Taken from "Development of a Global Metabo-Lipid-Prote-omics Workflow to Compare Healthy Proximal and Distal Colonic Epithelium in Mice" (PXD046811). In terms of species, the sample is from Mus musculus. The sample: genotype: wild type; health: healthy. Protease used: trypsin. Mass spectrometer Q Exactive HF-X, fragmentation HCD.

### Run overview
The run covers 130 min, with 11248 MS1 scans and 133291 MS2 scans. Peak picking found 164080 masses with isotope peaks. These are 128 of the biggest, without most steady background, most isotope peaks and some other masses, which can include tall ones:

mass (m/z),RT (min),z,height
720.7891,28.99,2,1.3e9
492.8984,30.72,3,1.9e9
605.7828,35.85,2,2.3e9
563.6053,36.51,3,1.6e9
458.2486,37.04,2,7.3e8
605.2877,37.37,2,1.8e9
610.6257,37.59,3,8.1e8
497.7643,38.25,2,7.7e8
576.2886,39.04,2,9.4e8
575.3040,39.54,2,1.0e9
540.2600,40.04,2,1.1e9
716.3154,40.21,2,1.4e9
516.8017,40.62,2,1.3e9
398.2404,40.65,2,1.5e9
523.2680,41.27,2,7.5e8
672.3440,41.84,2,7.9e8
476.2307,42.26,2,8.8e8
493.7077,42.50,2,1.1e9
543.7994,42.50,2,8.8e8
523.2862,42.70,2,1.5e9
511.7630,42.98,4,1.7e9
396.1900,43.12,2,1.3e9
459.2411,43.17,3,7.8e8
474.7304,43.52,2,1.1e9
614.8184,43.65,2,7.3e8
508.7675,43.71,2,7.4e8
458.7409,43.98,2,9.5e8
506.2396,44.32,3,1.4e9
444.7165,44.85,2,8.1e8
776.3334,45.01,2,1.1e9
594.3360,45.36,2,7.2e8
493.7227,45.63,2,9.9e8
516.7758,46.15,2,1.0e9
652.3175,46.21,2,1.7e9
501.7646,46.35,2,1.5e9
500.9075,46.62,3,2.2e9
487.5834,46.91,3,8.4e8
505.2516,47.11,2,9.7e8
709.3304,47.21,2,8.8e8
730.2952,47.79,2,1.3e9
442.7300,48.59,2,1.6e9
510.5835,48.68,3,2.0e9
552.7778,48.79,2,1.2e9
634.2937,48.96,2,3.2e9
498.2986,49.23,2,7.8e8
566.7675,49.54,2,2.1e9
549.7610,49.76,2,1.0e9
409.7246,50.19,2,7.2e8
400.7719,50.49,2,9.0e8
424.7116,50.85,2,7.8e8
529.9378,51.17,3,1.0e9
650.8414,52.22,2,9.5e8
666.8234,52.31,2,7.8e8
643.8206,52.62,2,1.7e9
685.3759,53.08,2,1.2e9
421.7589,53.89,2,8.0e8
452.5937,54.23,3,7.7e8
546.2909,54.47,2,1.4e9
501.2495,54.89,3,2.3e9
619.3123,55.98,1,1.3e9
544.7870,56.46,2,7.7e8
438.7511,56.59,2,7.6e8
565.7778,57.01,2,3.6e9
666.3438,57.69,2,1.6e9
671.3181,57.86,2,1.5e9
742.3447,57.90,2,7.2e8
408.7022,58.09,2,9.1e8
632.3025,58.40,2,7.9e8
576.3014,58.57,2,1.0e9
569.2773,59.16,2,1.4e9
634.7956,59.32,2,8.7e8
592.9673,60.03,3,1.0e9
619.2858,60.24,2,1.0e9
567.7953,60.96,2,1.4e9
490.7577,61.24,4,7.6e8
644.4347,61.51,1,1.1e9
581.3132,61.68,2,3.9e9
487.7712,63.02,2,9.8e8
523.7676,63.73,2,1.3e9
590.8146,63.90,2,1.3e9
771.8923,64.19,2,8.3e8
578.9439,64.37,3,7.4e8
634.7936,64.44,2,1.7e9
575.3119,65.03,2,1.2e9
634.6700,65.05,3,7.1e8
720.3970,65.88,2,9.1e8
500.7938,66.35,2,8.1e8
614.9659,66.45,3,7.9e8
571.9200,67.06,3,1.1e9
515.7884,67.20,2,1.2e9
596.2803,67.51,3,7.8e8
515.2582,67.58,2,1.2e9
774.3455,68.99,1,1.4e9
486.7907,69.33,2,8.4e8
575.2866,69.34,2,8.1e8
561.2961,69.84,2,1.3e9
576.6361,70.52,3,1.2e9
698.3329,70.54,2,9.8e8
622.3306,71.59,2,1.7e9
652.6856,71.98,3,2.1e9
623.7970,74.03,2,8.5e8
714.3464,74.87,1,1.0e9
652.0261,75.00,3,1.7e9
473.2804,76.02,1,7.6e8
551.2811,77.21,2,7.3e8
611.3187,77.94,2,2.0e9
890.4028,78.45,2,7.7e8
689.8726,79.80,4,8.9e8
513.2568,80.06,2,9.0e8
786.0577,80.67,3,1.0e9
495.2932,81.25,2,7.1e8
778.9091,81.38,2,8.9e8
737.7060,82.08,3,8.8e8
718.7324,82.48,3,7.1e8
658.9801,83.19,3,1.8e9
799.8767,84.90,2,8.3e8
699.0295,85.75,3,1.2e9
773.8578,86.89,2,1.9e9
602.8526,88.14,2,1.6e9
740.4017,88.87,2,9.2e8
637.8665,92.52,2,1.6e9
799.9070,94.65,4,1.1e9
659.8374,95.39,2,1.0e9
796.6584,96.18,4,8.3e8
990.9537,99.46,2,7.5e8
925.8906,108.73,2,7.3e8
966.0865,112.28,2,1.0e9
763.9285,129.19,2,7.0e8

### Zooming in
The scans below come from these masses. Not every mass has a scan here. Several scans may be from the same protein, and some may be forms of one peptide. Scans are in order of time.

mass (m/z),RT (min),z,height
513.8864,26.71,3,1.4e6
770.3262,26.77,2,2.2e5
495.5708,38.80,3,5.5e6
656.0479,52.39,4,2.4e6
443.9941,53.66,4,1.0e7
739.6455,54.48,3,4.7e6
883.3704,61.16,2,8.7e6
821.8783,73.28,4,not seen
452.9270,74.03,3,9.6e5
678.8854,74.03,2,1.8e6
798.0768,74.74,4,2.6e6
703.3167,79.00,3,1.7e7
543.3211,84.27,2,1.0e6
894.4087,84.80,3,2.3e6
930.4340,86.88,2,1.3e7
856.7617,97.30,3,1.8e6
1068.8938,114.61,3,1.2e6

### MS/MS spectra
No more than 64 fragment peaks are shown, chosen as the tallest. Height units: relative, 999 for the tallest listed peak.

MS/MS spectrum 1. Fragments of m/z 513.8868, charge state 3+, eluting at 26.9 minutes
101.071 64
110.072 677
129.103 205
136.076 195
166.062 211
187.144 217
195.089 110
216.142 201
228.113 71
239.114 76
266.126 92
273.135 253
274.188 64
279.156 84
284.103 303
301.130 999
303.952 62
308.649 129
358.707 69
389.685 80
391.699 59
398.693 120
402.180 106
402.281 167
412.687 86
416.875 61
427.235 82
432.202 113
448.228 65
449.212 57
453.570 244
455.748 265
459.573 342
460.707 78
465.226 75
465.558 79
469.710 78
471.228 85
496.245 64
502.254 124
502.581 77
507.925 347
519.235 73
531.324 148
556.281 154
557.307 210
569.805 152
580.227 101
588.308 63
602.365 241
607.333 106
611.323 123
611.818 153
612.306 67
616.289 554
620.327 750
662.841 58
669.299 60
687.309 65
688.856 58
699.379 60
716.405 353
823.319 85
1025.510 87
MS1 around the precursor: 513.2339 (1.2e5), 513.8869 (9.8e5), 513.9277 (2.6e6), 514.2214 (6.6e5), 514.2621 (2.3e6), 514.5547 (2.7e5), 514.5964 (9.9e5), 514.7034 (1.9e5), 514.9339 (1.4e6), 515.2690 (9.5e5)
Matches: {"HQGPC[Carbamidomethyl]DQTPSPC[Carbamidomethyl]R": "very high, 99%"}
From: Agrin (Agrn, A2ASQ1)
Fragment ions: 432.202 y3, 519.235 y4, 616.289 y5, 308.649 y5^2, 266.126 b2, 580.227 b5, 823.319 b7, 101.071 imm. Q, 110.072 imm. H

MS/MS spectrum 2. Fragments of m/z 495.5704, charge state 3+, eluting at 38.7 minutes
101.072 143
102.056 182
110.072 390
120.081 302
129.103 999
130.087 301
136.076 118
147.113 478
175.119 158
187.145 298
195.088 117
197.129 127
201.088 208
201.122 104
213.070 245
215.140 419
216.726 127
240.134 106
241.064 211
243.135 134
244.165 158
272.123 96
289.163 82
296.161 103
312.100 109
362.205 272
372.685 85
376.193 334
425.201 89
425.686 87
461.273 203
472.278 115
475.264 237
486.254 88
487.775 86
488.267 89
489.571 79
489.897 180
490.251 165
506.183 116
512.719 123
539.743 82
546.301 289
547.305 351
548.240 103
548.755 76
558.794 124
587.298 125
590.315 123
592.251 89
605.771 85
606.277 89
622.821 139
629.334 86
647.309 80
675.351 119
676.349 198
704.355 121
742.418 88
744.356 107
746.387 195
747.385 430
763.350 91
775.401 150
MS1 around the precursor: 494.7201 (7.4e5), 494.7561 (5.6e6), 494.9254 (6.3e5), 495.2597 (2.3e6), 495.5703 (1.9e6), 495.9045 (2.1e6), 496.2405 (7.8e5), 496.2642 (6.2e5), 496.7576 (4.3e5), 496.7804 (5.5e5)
Matches: {"C[Pyro-carbamidomethyl]PAGHKFNEVSQK": "moderate, 75%"}
From: Fibrillin-1 (Fbn1, Q61554), if the peptide is right
Fragment ions: 147.113 y1, 362.205 y3, 461.273 y4, 590.315 y5, 704.355 y6, 558.794 y9^2, 587.298 y10^2, 622.821 y11^2, 241.064 b2, 312.100 b3, 506.183 b5, 512.719 b9^2, 605.771 b11^2, 129.103 y1-18, 130.087 y1-17, 213.070 a2, 489.571 precursor-18^3, 489.897 precursor-17^3, 101.072 imm. Q, 102.056 imm. E, 110.072 imm. H, 120.081 imm. F, 606.277 b11^2+i

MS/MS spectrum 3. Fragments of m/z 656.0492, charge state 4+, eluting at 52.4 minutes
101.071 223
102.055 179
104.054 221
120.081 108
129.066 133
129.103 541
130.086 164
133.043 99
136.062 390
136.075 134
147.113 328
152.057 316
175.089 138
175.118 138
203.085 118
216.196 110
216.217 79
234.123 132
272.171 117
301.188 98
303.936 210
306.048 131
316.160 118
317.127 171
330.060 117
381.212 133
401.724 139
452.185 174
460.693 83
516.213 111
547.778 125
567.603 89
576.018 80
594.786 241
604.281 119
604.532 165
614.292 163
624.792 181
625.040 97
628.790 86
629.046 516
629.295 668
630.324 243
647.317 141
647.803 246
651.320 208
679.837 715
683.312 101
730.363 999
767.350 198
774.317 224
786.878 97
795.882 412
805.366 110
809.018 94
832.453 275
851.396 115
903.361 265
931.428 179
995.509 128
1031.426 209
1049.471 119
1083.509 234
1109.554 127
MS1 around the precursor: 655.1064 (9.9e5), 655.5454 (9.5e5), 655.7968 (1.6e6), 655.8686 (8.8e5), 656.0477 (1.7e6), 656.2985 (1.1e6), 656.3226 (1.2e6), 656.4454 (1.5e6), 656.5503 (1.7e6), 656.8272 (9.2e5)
Matches: {"GAVRDDC[Carbamidomethyl]EQMTGLC[Carbamidomethyl]SC[Carbamidomethyl]RPGVAGPK": "high, 90%"}
From: Agrin (Agrn, A2ASQ1)
Fragment ions: 147.113 y1, 301.188 y3, 594.786 y11^2, 651.320 y12^2, 679.837 y13^2, 730.363 y14^2, 795.882 y15^2, 129.066 b2, 614.292 b6, 774.317 b7, 903.361 b8, 452.185 b8^2, 1031.426 b9, 516.213 b9^2, 129.103 y1-18, 130.086 y1-17, 786.878 y15-18^2, 851.396 y16-17^2, 101.071 a2, 102.055 imm. E, 104.054 imm. M, 133.043 imm. C(cam)

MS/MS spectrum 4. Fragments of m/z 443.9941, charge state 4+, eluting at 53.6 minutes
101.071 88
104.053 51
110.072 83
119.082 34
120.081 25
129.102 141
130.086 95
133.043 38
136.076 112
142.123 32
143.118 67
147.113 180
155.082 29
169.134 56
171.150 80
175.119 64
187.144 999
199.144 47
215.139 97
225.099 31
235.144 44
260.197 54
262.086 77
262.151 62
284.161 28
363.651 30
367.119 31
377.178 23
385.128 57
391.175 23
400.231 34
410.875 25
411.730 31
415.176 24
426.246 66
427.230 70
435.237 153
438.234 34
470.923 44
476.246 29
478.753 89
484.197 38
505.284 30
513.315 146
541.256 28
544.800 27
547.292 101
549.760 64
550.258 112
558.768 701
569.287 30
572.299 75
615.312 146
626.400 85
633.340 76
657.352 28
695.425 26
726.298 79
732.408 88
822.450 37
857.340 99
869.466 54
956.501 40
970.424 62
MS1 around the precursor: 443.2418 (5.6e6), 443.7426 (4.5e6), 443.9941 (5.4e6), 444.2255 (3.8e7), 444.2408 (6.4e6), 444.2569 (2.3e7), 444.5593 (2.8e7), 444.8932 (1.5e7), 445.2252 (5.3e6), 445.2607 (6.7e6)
Matches: {"VVYPGLPSHPQHELAK selected as M+1": "high, 85%"}
From: Cystathionine gamma-lyase (Cth, Q8VCN5)
Fragment ions: 147.113 y1, 822.450 y7, 411.730 y7^2, 572.299 y10^2, 657.352 y12^2, 470.923 y13^3, 199.144 b2, 438.234 b12^3, 129.102 y1-18, 130.086 y1-17, 171.150 a2, 101.071 imm. Q, 110.072 imm. H, 136.076 imm. Y

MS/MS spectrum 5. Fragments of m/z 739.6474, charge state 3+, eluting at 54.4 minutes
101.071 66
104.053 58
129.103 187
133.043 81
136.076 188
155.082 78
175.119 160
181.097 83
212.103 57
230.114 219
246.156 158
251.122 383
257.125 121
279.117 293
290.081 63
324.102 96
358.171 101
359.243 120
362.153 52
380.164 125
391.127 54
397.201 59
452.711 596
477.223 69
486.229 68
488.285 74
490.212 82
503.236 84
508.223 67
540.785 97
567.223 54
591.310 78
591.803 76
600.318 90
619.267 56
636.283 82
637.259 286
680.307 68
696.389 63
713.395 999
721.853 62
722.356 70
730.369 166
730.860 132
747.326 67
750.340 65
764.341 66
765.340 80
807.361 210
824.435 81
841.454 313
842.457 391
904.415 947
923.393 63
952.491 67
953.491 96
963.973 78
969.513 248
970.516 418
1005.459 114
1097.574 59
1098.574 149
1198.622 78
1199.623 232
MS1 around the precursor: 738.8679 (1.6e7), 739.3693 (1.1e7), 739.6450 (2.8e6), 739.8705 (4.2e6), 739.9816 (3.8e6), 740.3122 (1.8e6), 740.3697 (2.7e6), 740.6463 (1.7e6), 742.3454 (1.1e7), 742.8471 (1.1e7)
Matches: {"YC[Carbamidomethyl]KDINEC[Carbamidomethyl]ETPGIC[Carbamidomethyl]MNGR": "very high, 99%"}
From: Fibrillin-1 (Fbn1, Q61554)
Fragment ions: 175.119 y1, 477.223 y4, 637.259 y5, 750.340 y6, 807.361 y7, 904.415 y8, 452.711 y8^2, 1005.459 y9, 503.236 y9^2, 324.102 b2, 567.223 b4, 680.307 b5, 923.393 b7, 391.127 int. C[Carbamidomethyl]ET, 104.053 imm. M, 133.043 imm. C(cam), 136.076 imm. Y
Looks chimeric with: MFTQQQPQELAR, charge 2, m/z 738.87; its peaks: 246.156 y2, 279.117 b2, 359.243 y3, 380.164 b3, 488.285 y4, 508.223 b4, 636.283 b5, 713.395 y6, 764.341 b6, 841.454 y7, 969.513 y8, 1097.574 y9, 1198.622 y10

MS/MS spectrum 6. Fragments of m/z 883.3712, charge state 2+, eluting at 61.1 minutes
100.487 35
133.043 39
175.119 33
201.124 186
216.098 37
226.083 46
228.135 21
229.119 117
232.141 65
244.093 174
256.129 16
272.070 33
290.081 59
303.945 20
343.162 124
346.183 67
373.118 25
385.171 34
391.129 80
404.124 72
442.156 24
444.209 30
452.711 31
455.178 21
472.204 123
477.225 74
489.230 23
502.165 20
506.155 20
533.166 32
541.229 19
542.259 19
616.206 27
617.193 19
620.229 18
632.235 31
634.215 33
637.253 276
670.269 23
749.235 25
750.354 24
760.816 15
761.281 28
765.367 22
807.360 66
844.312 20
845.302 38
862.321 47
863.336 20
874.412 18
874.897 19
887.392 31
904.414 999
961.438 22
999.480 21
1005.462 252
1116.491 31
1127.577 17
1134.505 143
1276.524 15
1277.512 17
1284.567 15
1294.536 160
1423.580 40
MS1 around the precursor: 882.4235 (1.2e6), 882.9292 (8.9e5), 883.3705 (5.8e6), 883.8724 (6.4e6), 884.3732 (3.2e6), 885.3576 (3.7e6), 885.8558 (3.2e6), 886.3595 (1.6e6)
Compared with scan 5, the neutral mass is about 451.19 Da lighter. Shared peaks include that scan's y1, y4, y5, y7, y8, y8^2 and y9. Shifted by that mass: that scan's b5 to 229.119 (b2 here), b7 to 472.204 (b4 here).
Matches: {"DINEC[Carbamidomethyl]ETPGIC[Carbamidomethyl]MNGR": "very high, 99%"}
From: Fibrillin-1 (Fbn1, Q61554)
Fragment ions: 175.119 y1, 232.141 y2, 346.183 y3, 477.225 y4, 637.253 y5, 807.360 y7, 904.414 y8, 452.711 y8^2, 1005.462 y9, 1134.505 y10, 1294.536 y11, 1423.580 y12, 229.119 b2, 343.162 b3, 472.204 b4, 632.235 b5, 761.281 b6, 862.321 b7, 620.229 y5-17, 887.392 y8-17, 1116.491 y10-18, 1276.524 y11-18, 1277.512 y11-17, 455.178 b4-17, 844.312 b7-18, 845.302 b7-17, 201.124 a2, 444.209 a4, 216.098 int. NE-28, 226.083 int. NE-18, 228.135 int. IN, 244.093 int. NE, 256.129 int. TPG, 272.070 int. EC[Carbamidomethyl]-18, 290.081 int. EC[Carbamidomethyl], 373.118 int. C[Carbamidomethyl]ET-18, 385.171 int. ETPG, 391.129 int. C[Carbamidomethyl]ET, 404.124 int. NEC[Carbamidomethyl], 533.166 int. NEC[Carbamidomethyl]E, 133.043 imm. C(cam)

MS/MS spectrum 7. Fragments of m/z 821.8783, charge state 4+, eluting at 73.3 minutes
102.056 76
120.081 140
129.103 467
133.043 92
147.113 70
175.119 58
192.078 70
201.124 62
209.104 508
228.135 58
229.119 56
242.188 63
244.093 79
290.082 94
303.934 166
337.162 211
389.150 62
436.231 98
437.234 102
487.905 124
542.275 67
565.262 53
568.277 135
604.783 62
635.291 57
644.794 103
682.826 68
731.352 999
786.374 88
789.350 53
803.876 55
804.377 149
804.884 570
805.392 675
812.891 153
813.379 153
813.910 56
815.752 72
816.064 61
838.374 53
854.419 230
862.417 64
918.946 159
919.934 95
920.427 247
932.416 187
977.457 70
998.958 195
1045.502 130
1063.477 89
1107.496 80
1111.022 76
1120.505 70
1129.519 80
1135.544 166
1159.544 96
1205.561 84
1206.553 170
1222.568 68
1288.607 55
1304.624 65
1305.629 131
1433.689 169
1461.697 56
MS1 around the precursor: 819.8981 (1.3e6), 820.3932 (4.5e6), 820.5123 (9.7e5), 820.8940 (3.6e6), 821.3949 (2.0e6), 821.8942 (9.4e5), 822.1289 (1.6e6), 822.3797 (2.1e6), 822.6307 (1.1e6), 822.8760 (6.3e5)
Matches: {"IKGTQC[Carbamidomethyl]EDINEC[Carbamidomethyl]EVFPGVC[Carbamidomethyl]KN[Deamidated]GLC[Carbamidomethyl]VNSR": "very high, 98%"}
From: Fibrillin-1 (Fbn1, Q61554)
Fragment ions: 175.119 y1, 635.291 y5, 805.392 y7, 920.427 y8, 604.783 y10^2, 682.826 y12^2, 1461.697 y13, 731.352 y13^2, 487.905 y13^3, 804.884 y14^2, 854.419 y15^2, 918.946 y16^2, 998.958 y17^2, 1063.477 y18^2, 1120.505 y19^2, 242.188 b2, 932.416 b8, 1045.502 b9, 1159.544 b10, 644.794 b11^2, 201.124 int. DI-28, 228.135 int. IN, 229.119 int. DI, 244.093 int. NE, 290.082 int. C[Carbamidomethyl]E, 389.150 int. C[Carbamidomethyl]EV, 542.275 int. PGVC[Carbamidomethyl]K, 102.056 imm. E, 120.081 imm. F, 133.043 imm. C(cam)

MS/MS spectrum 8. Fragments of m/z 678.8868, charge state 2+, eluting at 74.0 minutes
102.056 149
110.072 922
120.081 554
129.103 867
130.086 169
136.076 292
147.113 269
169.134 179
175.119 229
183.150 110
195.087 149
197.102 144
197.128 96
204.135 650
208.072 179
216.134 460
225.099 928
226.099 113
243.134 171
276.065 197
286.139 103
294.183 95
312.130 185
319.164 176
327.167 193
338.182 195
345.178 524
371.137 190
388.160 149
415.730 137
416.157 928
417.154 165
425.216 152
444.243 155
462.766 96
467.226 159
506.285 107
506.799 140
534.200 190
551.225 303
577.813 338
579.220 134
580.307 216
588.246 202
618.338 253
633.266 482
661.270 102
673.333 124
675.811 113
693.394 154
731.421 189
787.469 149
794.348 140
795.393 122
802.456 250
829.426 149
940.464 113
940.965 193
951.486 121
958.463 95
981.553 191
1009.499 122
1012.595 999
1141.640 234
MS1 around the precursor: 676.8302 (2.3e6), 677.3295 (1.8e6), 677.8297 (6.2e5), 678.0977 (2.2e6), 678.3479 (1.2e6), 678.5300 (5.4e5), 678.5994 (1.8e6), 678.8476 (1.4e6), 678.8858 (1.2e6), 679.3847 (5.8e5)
Matches: {"SKEPIALGTWVR": "very high, 99%"}
From: Agrin (Agrn, A2ASQ1)
Fragment ions: 175.119 y1, 618.338 y5, 731.421 y6, 802.456 y7, 1012.595 y9, 506.799 y9^2, 1141.640 y10, 216.134 b2, 345.178 b3, 327.167 b3-18, 102.056 imm. E

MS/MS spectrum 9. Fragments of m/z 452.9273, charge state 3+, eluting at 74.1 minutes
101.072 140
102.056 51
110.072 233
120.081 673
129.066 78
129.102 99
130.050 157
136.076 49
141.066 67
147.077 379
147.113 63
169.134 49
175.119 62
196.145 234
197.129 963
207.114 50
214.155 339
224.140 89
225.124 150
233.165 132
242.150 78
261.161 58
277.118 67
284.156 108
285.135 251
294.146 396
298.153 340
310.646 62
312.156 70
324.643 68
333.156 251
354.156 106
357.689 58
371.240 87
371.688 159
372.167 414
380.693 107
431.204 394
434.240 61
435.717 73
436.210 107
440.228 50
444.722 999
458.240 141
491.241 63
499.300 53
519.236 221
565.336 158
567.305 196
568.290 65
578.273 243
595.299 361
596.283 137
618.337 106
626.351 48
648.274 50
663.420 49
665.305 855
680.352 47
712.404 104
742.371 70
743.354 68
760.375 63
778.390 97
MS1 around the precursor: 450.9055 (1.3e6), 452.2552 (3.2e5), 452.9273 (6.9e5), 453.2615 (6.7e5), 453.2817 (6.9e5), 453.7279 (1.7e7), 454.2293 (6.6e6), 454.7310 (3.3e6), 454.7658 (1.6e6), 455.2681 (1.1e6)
Matches: {"SKEPIALGTWVR": "high, 90%"}
From: Agrin (Agrn, A2ASQ1)
Fragment ions: 175.119 y1, 618.337 y5, 626.351 b6, 102.056 imm. E
Looks chimeric with: QLSFHFQ, charge 2, m/z 453.73; its peaks: 147.077 y1, 242.150 b2, 294.146 y2, 431.204 y3, 578.273 y4, 665.305 y5, 760.375 b6, 778.390 y6

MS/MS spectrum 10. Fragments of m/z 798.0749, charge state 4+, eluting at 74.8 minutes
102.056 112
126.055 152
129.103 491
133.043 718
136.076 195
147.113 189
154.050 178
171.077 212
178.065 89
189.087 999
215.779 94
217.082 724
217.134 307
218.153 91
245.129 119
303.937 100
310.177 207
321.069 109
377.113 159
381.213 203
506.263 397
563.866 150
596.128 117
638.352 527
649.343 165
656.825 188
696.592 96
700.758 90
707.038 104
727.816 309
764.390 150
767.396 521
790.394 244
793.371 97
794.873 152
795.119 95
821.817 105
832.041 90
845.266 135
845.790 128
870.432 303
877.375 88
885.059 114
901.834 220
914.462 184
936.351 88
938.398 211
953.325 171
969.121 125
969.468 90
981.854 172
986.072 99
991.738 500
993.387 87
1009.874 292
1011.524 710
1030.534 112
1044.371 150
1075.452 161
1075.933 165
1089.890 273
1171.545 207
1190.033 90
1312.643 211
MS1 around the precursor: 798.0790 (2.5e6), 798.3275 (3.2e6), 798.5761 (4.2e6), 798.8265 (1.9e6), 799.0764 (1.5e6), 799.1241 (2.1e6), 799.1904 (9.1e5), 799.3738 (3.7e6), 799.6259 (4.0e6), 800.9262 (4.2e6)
Matches: {"SEC[Carbamidomethyl]C[Carbamidomethyl]C[Carbamidomethyl]DGGRGWGPHC[Carbamidomethyl]EIC[Carbamidomethyl]PFEGTVAYK": "very high, 99%"}
From: Fibrillin-1 (Fbn1, Q61554)
Fragment ions: 147.113 y1, 310.177 y2, 381.213 y3, 638.352 y6, 767.396 y7, 914.462 y8, 1011.524 y9, 506.263 y9^2, 1171.545 y10, 793.371 y21^3, 885.059 y23^3, 938.398 y24^3, 991.738 y25^3, 217.082 b2, 377.113 b3, 953.325 b16^2, 1009.874 b17^2, 1089.890 b18^2, 129.103 y1-18, 189.087 a2, 217.134 int. PF-28, 245.129 int. PF, 321.069 int. C[Carbamidomethyl]C[Carbamidomethyl], 596.128 int. C[Carbamidomethyl]C[Carbamidomethyl]C[Carbamidomethyl]D, 102.056 imm. E, 133.043 imm. C(cam), 136.076 imm. Y

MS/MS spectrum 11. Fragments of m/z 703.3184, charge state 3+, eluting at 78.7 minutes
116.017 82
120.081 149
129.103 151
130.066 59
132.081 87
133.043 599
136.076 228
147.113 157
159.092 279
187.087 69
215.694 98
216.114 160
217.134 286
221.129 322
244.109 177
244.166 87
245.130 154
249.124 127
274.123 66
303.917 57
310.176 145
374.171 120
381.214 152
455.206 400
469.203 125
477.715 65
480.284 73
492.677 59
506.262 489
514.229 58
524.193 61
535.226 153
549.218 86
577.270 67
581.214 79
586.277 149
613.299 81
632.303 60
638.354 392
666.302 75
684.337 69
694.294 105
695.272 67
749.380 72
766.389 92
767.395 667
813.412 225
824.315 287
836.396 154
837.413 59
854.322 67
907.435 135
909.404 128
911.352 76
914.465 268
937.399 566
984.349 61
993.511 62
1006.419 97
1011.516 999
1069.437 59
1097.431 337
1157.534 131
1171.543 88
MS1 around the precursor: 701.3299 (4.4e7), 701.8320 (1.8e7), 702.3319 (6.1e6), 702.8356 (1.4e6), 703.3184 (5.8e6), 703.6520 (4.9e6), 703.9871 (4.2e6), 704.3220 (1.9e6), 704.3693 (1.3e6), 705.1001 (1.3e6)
Against scan 10, this peptide measures about 1081.34 Da lighter. Recurring here: scan 10's y2, y3, y6, y7, y8, y9, y9^2 and y10. Moved by the same mass, divided by the ion's charge: that scan's b17^2 to 469.203 (b8^2 here), b18^2 to 549.218 (b9^2 here).
Matches: {"GWGPHC[Carbamidomethyl]EIC[Carbamidomethyl]PFEGTVAYK": "very high, 99%"}
From: Fibrillin-1 (Fbn1, Q61554)
Fragment ions: 147.113 y1, 310.176 y2, 381.214 y3, 480.284 y4, 638.354 y6, 767.395 y7, 914.465 y8, 1011.516 y9, 506.262 y9^2, 1171.543 y10, 586.277 y10^2, 244.109 b2, 695.272 b6, 824.315 b7, 937.399 b8, 469.203 b8^2, 1097.431 b9, 549.218 b9^2, 129.103 y1-18, 749.380 y7-18, 993.511 y9-18, 577.270 y10-18^2, 216.114 a2, 909.404 a8, 1069.437 a9, 217.134 int. PF-28, 245.130 int. PF, 274.123 int. IC[Carbamidomethyl], 374.171 int. PFE, 524.193 int. PHC[Carbamidomethyl]E, 120.081 imm. F, 133.043 imm. C(cam), 136.076 imm. Y, 159.092 imm. W

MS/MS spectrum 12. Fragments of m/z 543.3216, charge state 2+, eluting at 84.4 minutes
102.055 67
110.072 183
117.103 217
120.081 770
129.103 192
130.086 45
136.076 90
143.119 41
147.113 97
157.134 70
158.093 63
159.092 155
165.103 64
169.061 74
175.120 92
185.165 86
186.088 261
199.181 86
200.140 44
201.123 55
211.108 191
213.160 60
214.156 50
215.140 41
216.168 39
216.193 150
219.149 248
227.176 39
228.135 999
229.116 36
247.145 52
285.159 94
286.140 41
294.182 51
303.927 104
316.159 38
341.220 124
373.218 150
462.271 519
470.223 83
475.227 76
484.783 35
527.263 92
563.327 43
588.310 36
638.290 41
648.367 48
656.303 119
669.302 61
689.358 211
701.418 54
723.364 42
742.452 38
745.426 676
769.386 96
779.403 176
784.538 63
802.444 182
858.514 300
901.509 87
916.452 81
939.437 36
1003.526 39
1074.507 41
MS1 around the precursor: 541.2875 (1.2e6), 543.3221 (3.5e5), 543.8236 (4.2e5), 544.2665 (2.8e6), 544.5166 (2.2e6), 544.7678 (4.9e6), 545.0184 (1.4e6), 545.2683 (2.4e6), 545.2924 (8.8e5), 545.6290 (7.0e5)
Matches: {"VQLPSVPAFK": "very high, 99%"}
From: Agrin (Agrn, A2ASQ1)
Fragment ions: 147.113 y1, 294.182 y2, 462.271 y4, 648.367 y6, 745.426 y7, 373.218 y7^2, 858.514 y8, 228.135 b2, 341.220 b3, 129.103 y1-18, 130.086 y1-17, 484.783 y9-18^2, 211.108 b2-17, 200.140 a2, 120.081 imm. F

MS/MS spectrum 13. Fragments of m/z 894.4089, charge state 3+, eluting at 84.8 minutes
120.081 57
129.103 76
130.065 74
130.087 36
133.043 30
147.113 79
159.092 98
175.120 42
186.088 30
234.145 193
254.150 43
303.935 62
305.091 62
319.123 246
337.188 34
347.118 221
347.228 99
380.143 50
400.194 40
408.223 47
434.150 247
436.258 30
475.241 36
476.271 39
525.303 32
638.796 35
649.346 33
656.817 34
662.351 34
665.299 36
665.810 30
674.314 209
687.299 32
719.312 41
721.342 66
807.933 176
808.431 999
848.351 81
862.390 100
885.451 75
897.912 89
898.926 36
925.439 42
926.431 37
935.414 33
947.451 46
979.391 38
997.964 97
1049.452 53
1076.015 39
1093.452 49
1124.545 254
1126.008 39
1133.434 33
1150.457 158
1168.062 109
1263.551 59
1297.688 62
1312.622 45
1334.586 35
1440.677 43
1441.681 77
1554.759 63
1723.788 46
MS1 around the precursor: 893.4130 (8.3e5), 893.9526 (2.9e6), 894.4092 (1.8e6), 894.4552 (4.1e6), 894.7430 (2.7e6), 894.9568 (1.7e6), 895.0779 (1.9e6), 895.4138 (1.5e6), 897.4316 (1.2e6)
Matches: {"C[Carbamidomethyl]WSPGVTVAPEMC[Carbamidomethyl]PIRSTEDFNK": "high, 90%"}
From: Fibrillin-1 (Fbn1, Q61554)
Fragment ions: 147.113 y1, 408.223 y3, 1723.788 y14, 862.390 y14^2, 897.912 y15^2, 947.451 y16^2, 997.964 y17^2, 1076.015 y19^2, 1124.545 y20^2, 1168.062 y21^2, 347.118 b2, 434.150 b3, 687.299 b6, 129.103 y1-18, 130.087 y1-17, 133.043 a1, 319.123 a2, 254.150 int. PGV, 525.303 int. PGVTVA, 120.081 imm. F, 159.092 imm. W
Looks chimeric with: GDARPAEIDSLWEISK, charge 2, m/z 893.95; its peaks: 234.145 y2, 347.228 y3, 400.194 b4, 476.271 y4, 662.351 y5, 925.439 b9, 1440.677 b13

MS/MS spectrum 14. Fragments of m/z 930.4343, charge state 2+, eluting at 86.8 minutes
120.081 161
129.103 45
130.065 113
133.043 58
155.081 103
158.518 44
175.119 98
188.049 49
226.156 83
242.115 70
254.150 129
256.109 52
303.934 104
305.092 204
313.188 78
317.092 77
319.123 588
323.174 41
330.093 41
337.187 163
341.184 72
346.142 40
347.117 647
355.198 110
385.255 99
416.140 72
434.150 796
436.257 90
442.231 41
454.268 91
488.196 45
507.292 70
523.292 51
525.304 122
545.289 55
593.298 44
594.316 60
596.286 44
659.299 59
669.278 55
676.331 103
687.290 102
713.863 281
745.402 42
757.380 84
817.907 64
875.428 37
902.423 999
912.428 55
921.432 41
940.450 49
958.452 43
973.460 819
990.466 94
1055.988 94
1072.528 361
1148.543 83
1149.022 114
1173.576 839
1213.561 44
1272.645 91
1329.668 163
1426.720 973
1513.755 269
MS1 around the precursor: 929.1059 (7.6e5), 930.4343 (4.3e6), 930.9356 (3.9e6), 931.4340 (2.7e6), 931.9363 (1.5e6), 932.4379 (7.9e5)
Compared with scan 13, this peptide measures about 821.35 Da lighter. Recurring here: scan 13's b2, b3 and b6. Shifted by that mass, divided by the ion's charge: that scan's y14 to 902.423 (y7 here), y20^2 to 713.863 (y13^2 here), y21^2 to 757.380 (y14^2 here).
Matches: {"C[Carbamidomethyl]WSPGVTVAPEMC[Carbamidomethyl]PIR": "very high, 99%"}
From: Fibrillin-1 (Fbn1, Q61554)
Fragment ions: 175.119 y1, 385.255 y3, 545.289 y4, 676.331 y5, 902.423 y7, 973.460 y8, 1072.528 y9, 1173.576 y10, 1272.645 y11, 1329.668 y12, 1426.720 y13, 713.863 y13^2, 1513.755 y14, 757.380 y14^2, 347.117 b2, 434.150 b3, 687.290 b6, 958.452 b9, 659.299 y5-17, 416.140 b3-18, 669.278 b6-18, 133.043 a1, 319.123 a2, 921.432 precursor-18^2, 155.081 int. PG, 242.115 int. SPG, 254.150 int. PGV, 341.184 int. SPGV, 355.198 int. PGVT, 454.268 int. PGVTV, 525.304 int. PGVTVA

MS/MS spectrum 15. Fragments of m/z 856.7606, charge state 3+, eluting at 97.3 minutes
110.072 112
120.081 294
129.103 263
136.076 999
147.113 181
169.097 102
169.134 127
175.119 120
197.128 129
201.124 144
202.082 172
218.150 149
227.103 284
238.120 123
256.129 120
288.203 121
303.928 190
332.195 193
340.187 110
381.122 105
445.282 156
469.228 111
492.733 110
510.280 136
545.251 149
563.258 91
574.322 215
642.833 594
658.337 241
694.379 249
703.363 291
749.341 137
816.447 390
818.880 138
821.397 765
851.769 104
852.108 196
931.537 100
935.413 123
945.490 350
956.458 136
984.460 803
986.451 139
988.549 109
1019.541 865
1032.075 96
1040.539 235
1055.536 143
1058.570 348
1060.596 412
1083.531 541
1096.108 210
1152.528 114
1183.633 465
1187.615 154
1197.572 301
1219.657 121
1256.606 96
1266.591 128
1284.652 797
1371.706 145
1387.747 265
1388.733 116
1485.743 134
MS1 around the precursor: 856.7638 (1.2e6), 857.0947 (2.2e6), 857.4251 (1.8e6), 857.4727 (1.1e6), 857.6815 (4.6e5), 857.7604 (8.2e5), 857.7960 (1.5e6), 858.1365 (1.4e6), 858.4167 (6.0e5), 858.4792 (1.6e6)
Matches: {"RLC[Carbamidomethyl]DLYYVNSPELELEELNAK": "very high, 99%"}
From: [Pyruvate dehydrogenase (acetyl-transferring)] kinase isozyme 1, mitochondrial (Pdk1, Q8BFP9)
Fragment ions: 147.113 y1, 218.150 y2, 332.195 y3, 445.282 y4, 574.322 y5, 703.363 y6, 816.447 y7, 945.490 y8, 1058.570 y9, 1187.615 y10, 642.833 y11^2, 1371.706 y12, 1485.743 y13, 545.251 b4, 658.337 b5, 821.397 b6, 984.460 b7, 492.733 b7^2, 1083.531 b8, 1197.572 b9, 129.103 y1-18, 201.124 y2-17, 1266.591 b10-18, 1055.536 a8, 202.082 int. NS, 227.103 int. PE, 340.187 int. PEL, 469.228 int. PELE, 136.076 imm. Y

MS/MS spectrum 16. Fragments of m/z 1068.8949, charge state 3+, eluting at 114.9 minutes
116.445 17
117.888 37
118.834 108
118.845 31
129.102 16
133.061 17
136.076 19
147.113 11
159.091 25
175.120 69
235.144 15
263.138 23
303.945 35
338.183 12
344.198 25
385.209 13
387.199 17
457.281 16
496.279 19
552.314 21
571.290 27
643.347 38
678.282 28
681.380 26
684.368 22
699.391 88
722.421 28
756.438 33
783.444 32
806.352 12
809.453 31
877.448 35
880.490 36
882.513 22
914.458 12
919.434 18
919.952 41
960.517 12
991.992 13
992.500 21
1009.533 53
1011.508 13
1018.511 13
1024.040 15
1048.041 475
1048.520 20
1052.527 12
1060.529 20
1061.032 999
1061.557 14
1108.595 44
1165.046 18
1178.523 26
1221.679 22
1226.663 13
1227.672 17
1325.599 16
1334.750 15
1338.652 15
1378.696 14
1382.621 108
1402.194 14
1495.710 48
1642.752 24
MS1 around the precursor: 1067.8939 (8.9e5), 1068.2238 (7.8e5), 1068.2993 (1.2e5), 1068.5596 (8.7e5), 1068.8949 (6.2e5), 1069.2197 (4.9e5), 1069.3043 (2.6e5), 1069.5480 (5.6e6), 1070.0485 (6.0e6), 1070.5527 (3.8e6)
Matches: {"EAC[Carbamidomethyl]AELQKPALTGADWQLLVEASGITIYR selected as M+1": "high, 90%"}
From: Phosphatidylcholine transfer protein (Pctp, P53808)
Fragment ions: 175.120 y1, 338.183 y2, 552.314 y4, 722.421 y6, 809.453 y7, 880.490 y8, 1009.533 y9, 1108.595 y10, 1221.679 y11, 1334.750 y12, 991.992 b18^2, 1048.520 b19^2, 992.500 y9-17, 136.076 imm. Y, 159.091 imm. W

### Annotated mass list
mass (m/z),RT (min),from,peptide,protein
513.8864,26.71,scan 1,HQGPC[Carbamidomethyl]DQTPSPC[Carbamidomethyl]R,Agrn
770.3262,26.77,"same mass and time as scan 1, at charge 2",HQGPC[Carbamidomethyl]DQTPSPC[Carbamidomethyl]R,Agrn
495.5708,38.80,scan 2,C[Pyro-carbamidomethyl]PAGHKFNEVSQK (uncertain),"Fbn1, if the peptide is right"
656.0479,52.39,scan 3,GAVRDDC[Carbamidomethyl]EQMTGLC[Carbamidomethyl]SC[Carbamidomethyl]RPGVAGPK,Agrn
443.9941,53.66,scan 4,VVYPGLPSHPQHELAK selected as M+1,Cth
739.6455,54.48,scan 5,YC[Carbamidomethyl]KDINEC[Carbamidomethyl]ETPGIC[Carbamidomethyl]MNGR,Fbn1
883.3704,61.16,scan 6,DINEC[Carbamidomethyl]ETPGIC[Carbamidomethyl]MNGR,Fbn1
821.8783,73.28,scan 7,IKGTQC[Carbamidomethyl]EDINEC[Carbamidomethyl]EVFPGVC[Carbamidomethyl]KN[Deamidated]GLC[Carbamidomethyl]VNSR,Fbn1
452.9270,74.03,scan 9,SKEPIALGTWVR,Agrn
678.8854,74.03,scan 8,SKEPIALGTWVR,Agrn
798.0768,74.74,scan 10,SEC[Carbamidomethyl]C[Carbamidomethyl]C[Carbamidomethyl]DGGRGWGPHC[Carbamidomethyl]EIC[Carbamidomethyl]PFEGTVAYK,Fbn1
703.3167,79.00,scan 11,GWGPHC[Carbamidomethyl]EIC[Carbamidomethyl]PFEGTVAYK,Fbn1
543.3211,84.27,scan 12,VQLPSVPAFK,Agrn
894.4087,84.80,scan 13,C[Carbamidomethyl]WSPGVTVAPEMC[Carbamidomethyl]PIRSTEDFNK,Fbn1
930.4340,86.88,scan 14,C[Carbamidomethyl]WSPGVTVAPEMC[Carbamidomethyl]PIR,Fbn1
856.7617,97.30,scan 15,RLC[Carbamidomethyl]DLYYVNSPELELEELNAK,Pdk1
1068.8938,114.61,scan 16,EAC[Carbamidomethyl]AELQKPALTGADWQLLVEASGITIYR selected as M+1,Pctp

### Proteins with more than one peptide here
- Scans 1, 3, 8, 9 and 12: 4 peptides of Agrin (Agrn, A2ASQ1). These scans cover residues 352-364, 748-771, 1251-1260 and 1597-1608 of its 1950 residues.
- Scans 5, 6, 7, 10, 11, 13 and 14: 7 peptides of Fibrillin-1 (Fbn1, Q61554). These scans cover residues 365-387, 612-629, 905-932 and 2363-2389 of its 2873 residues. Scan 2 may belong here too.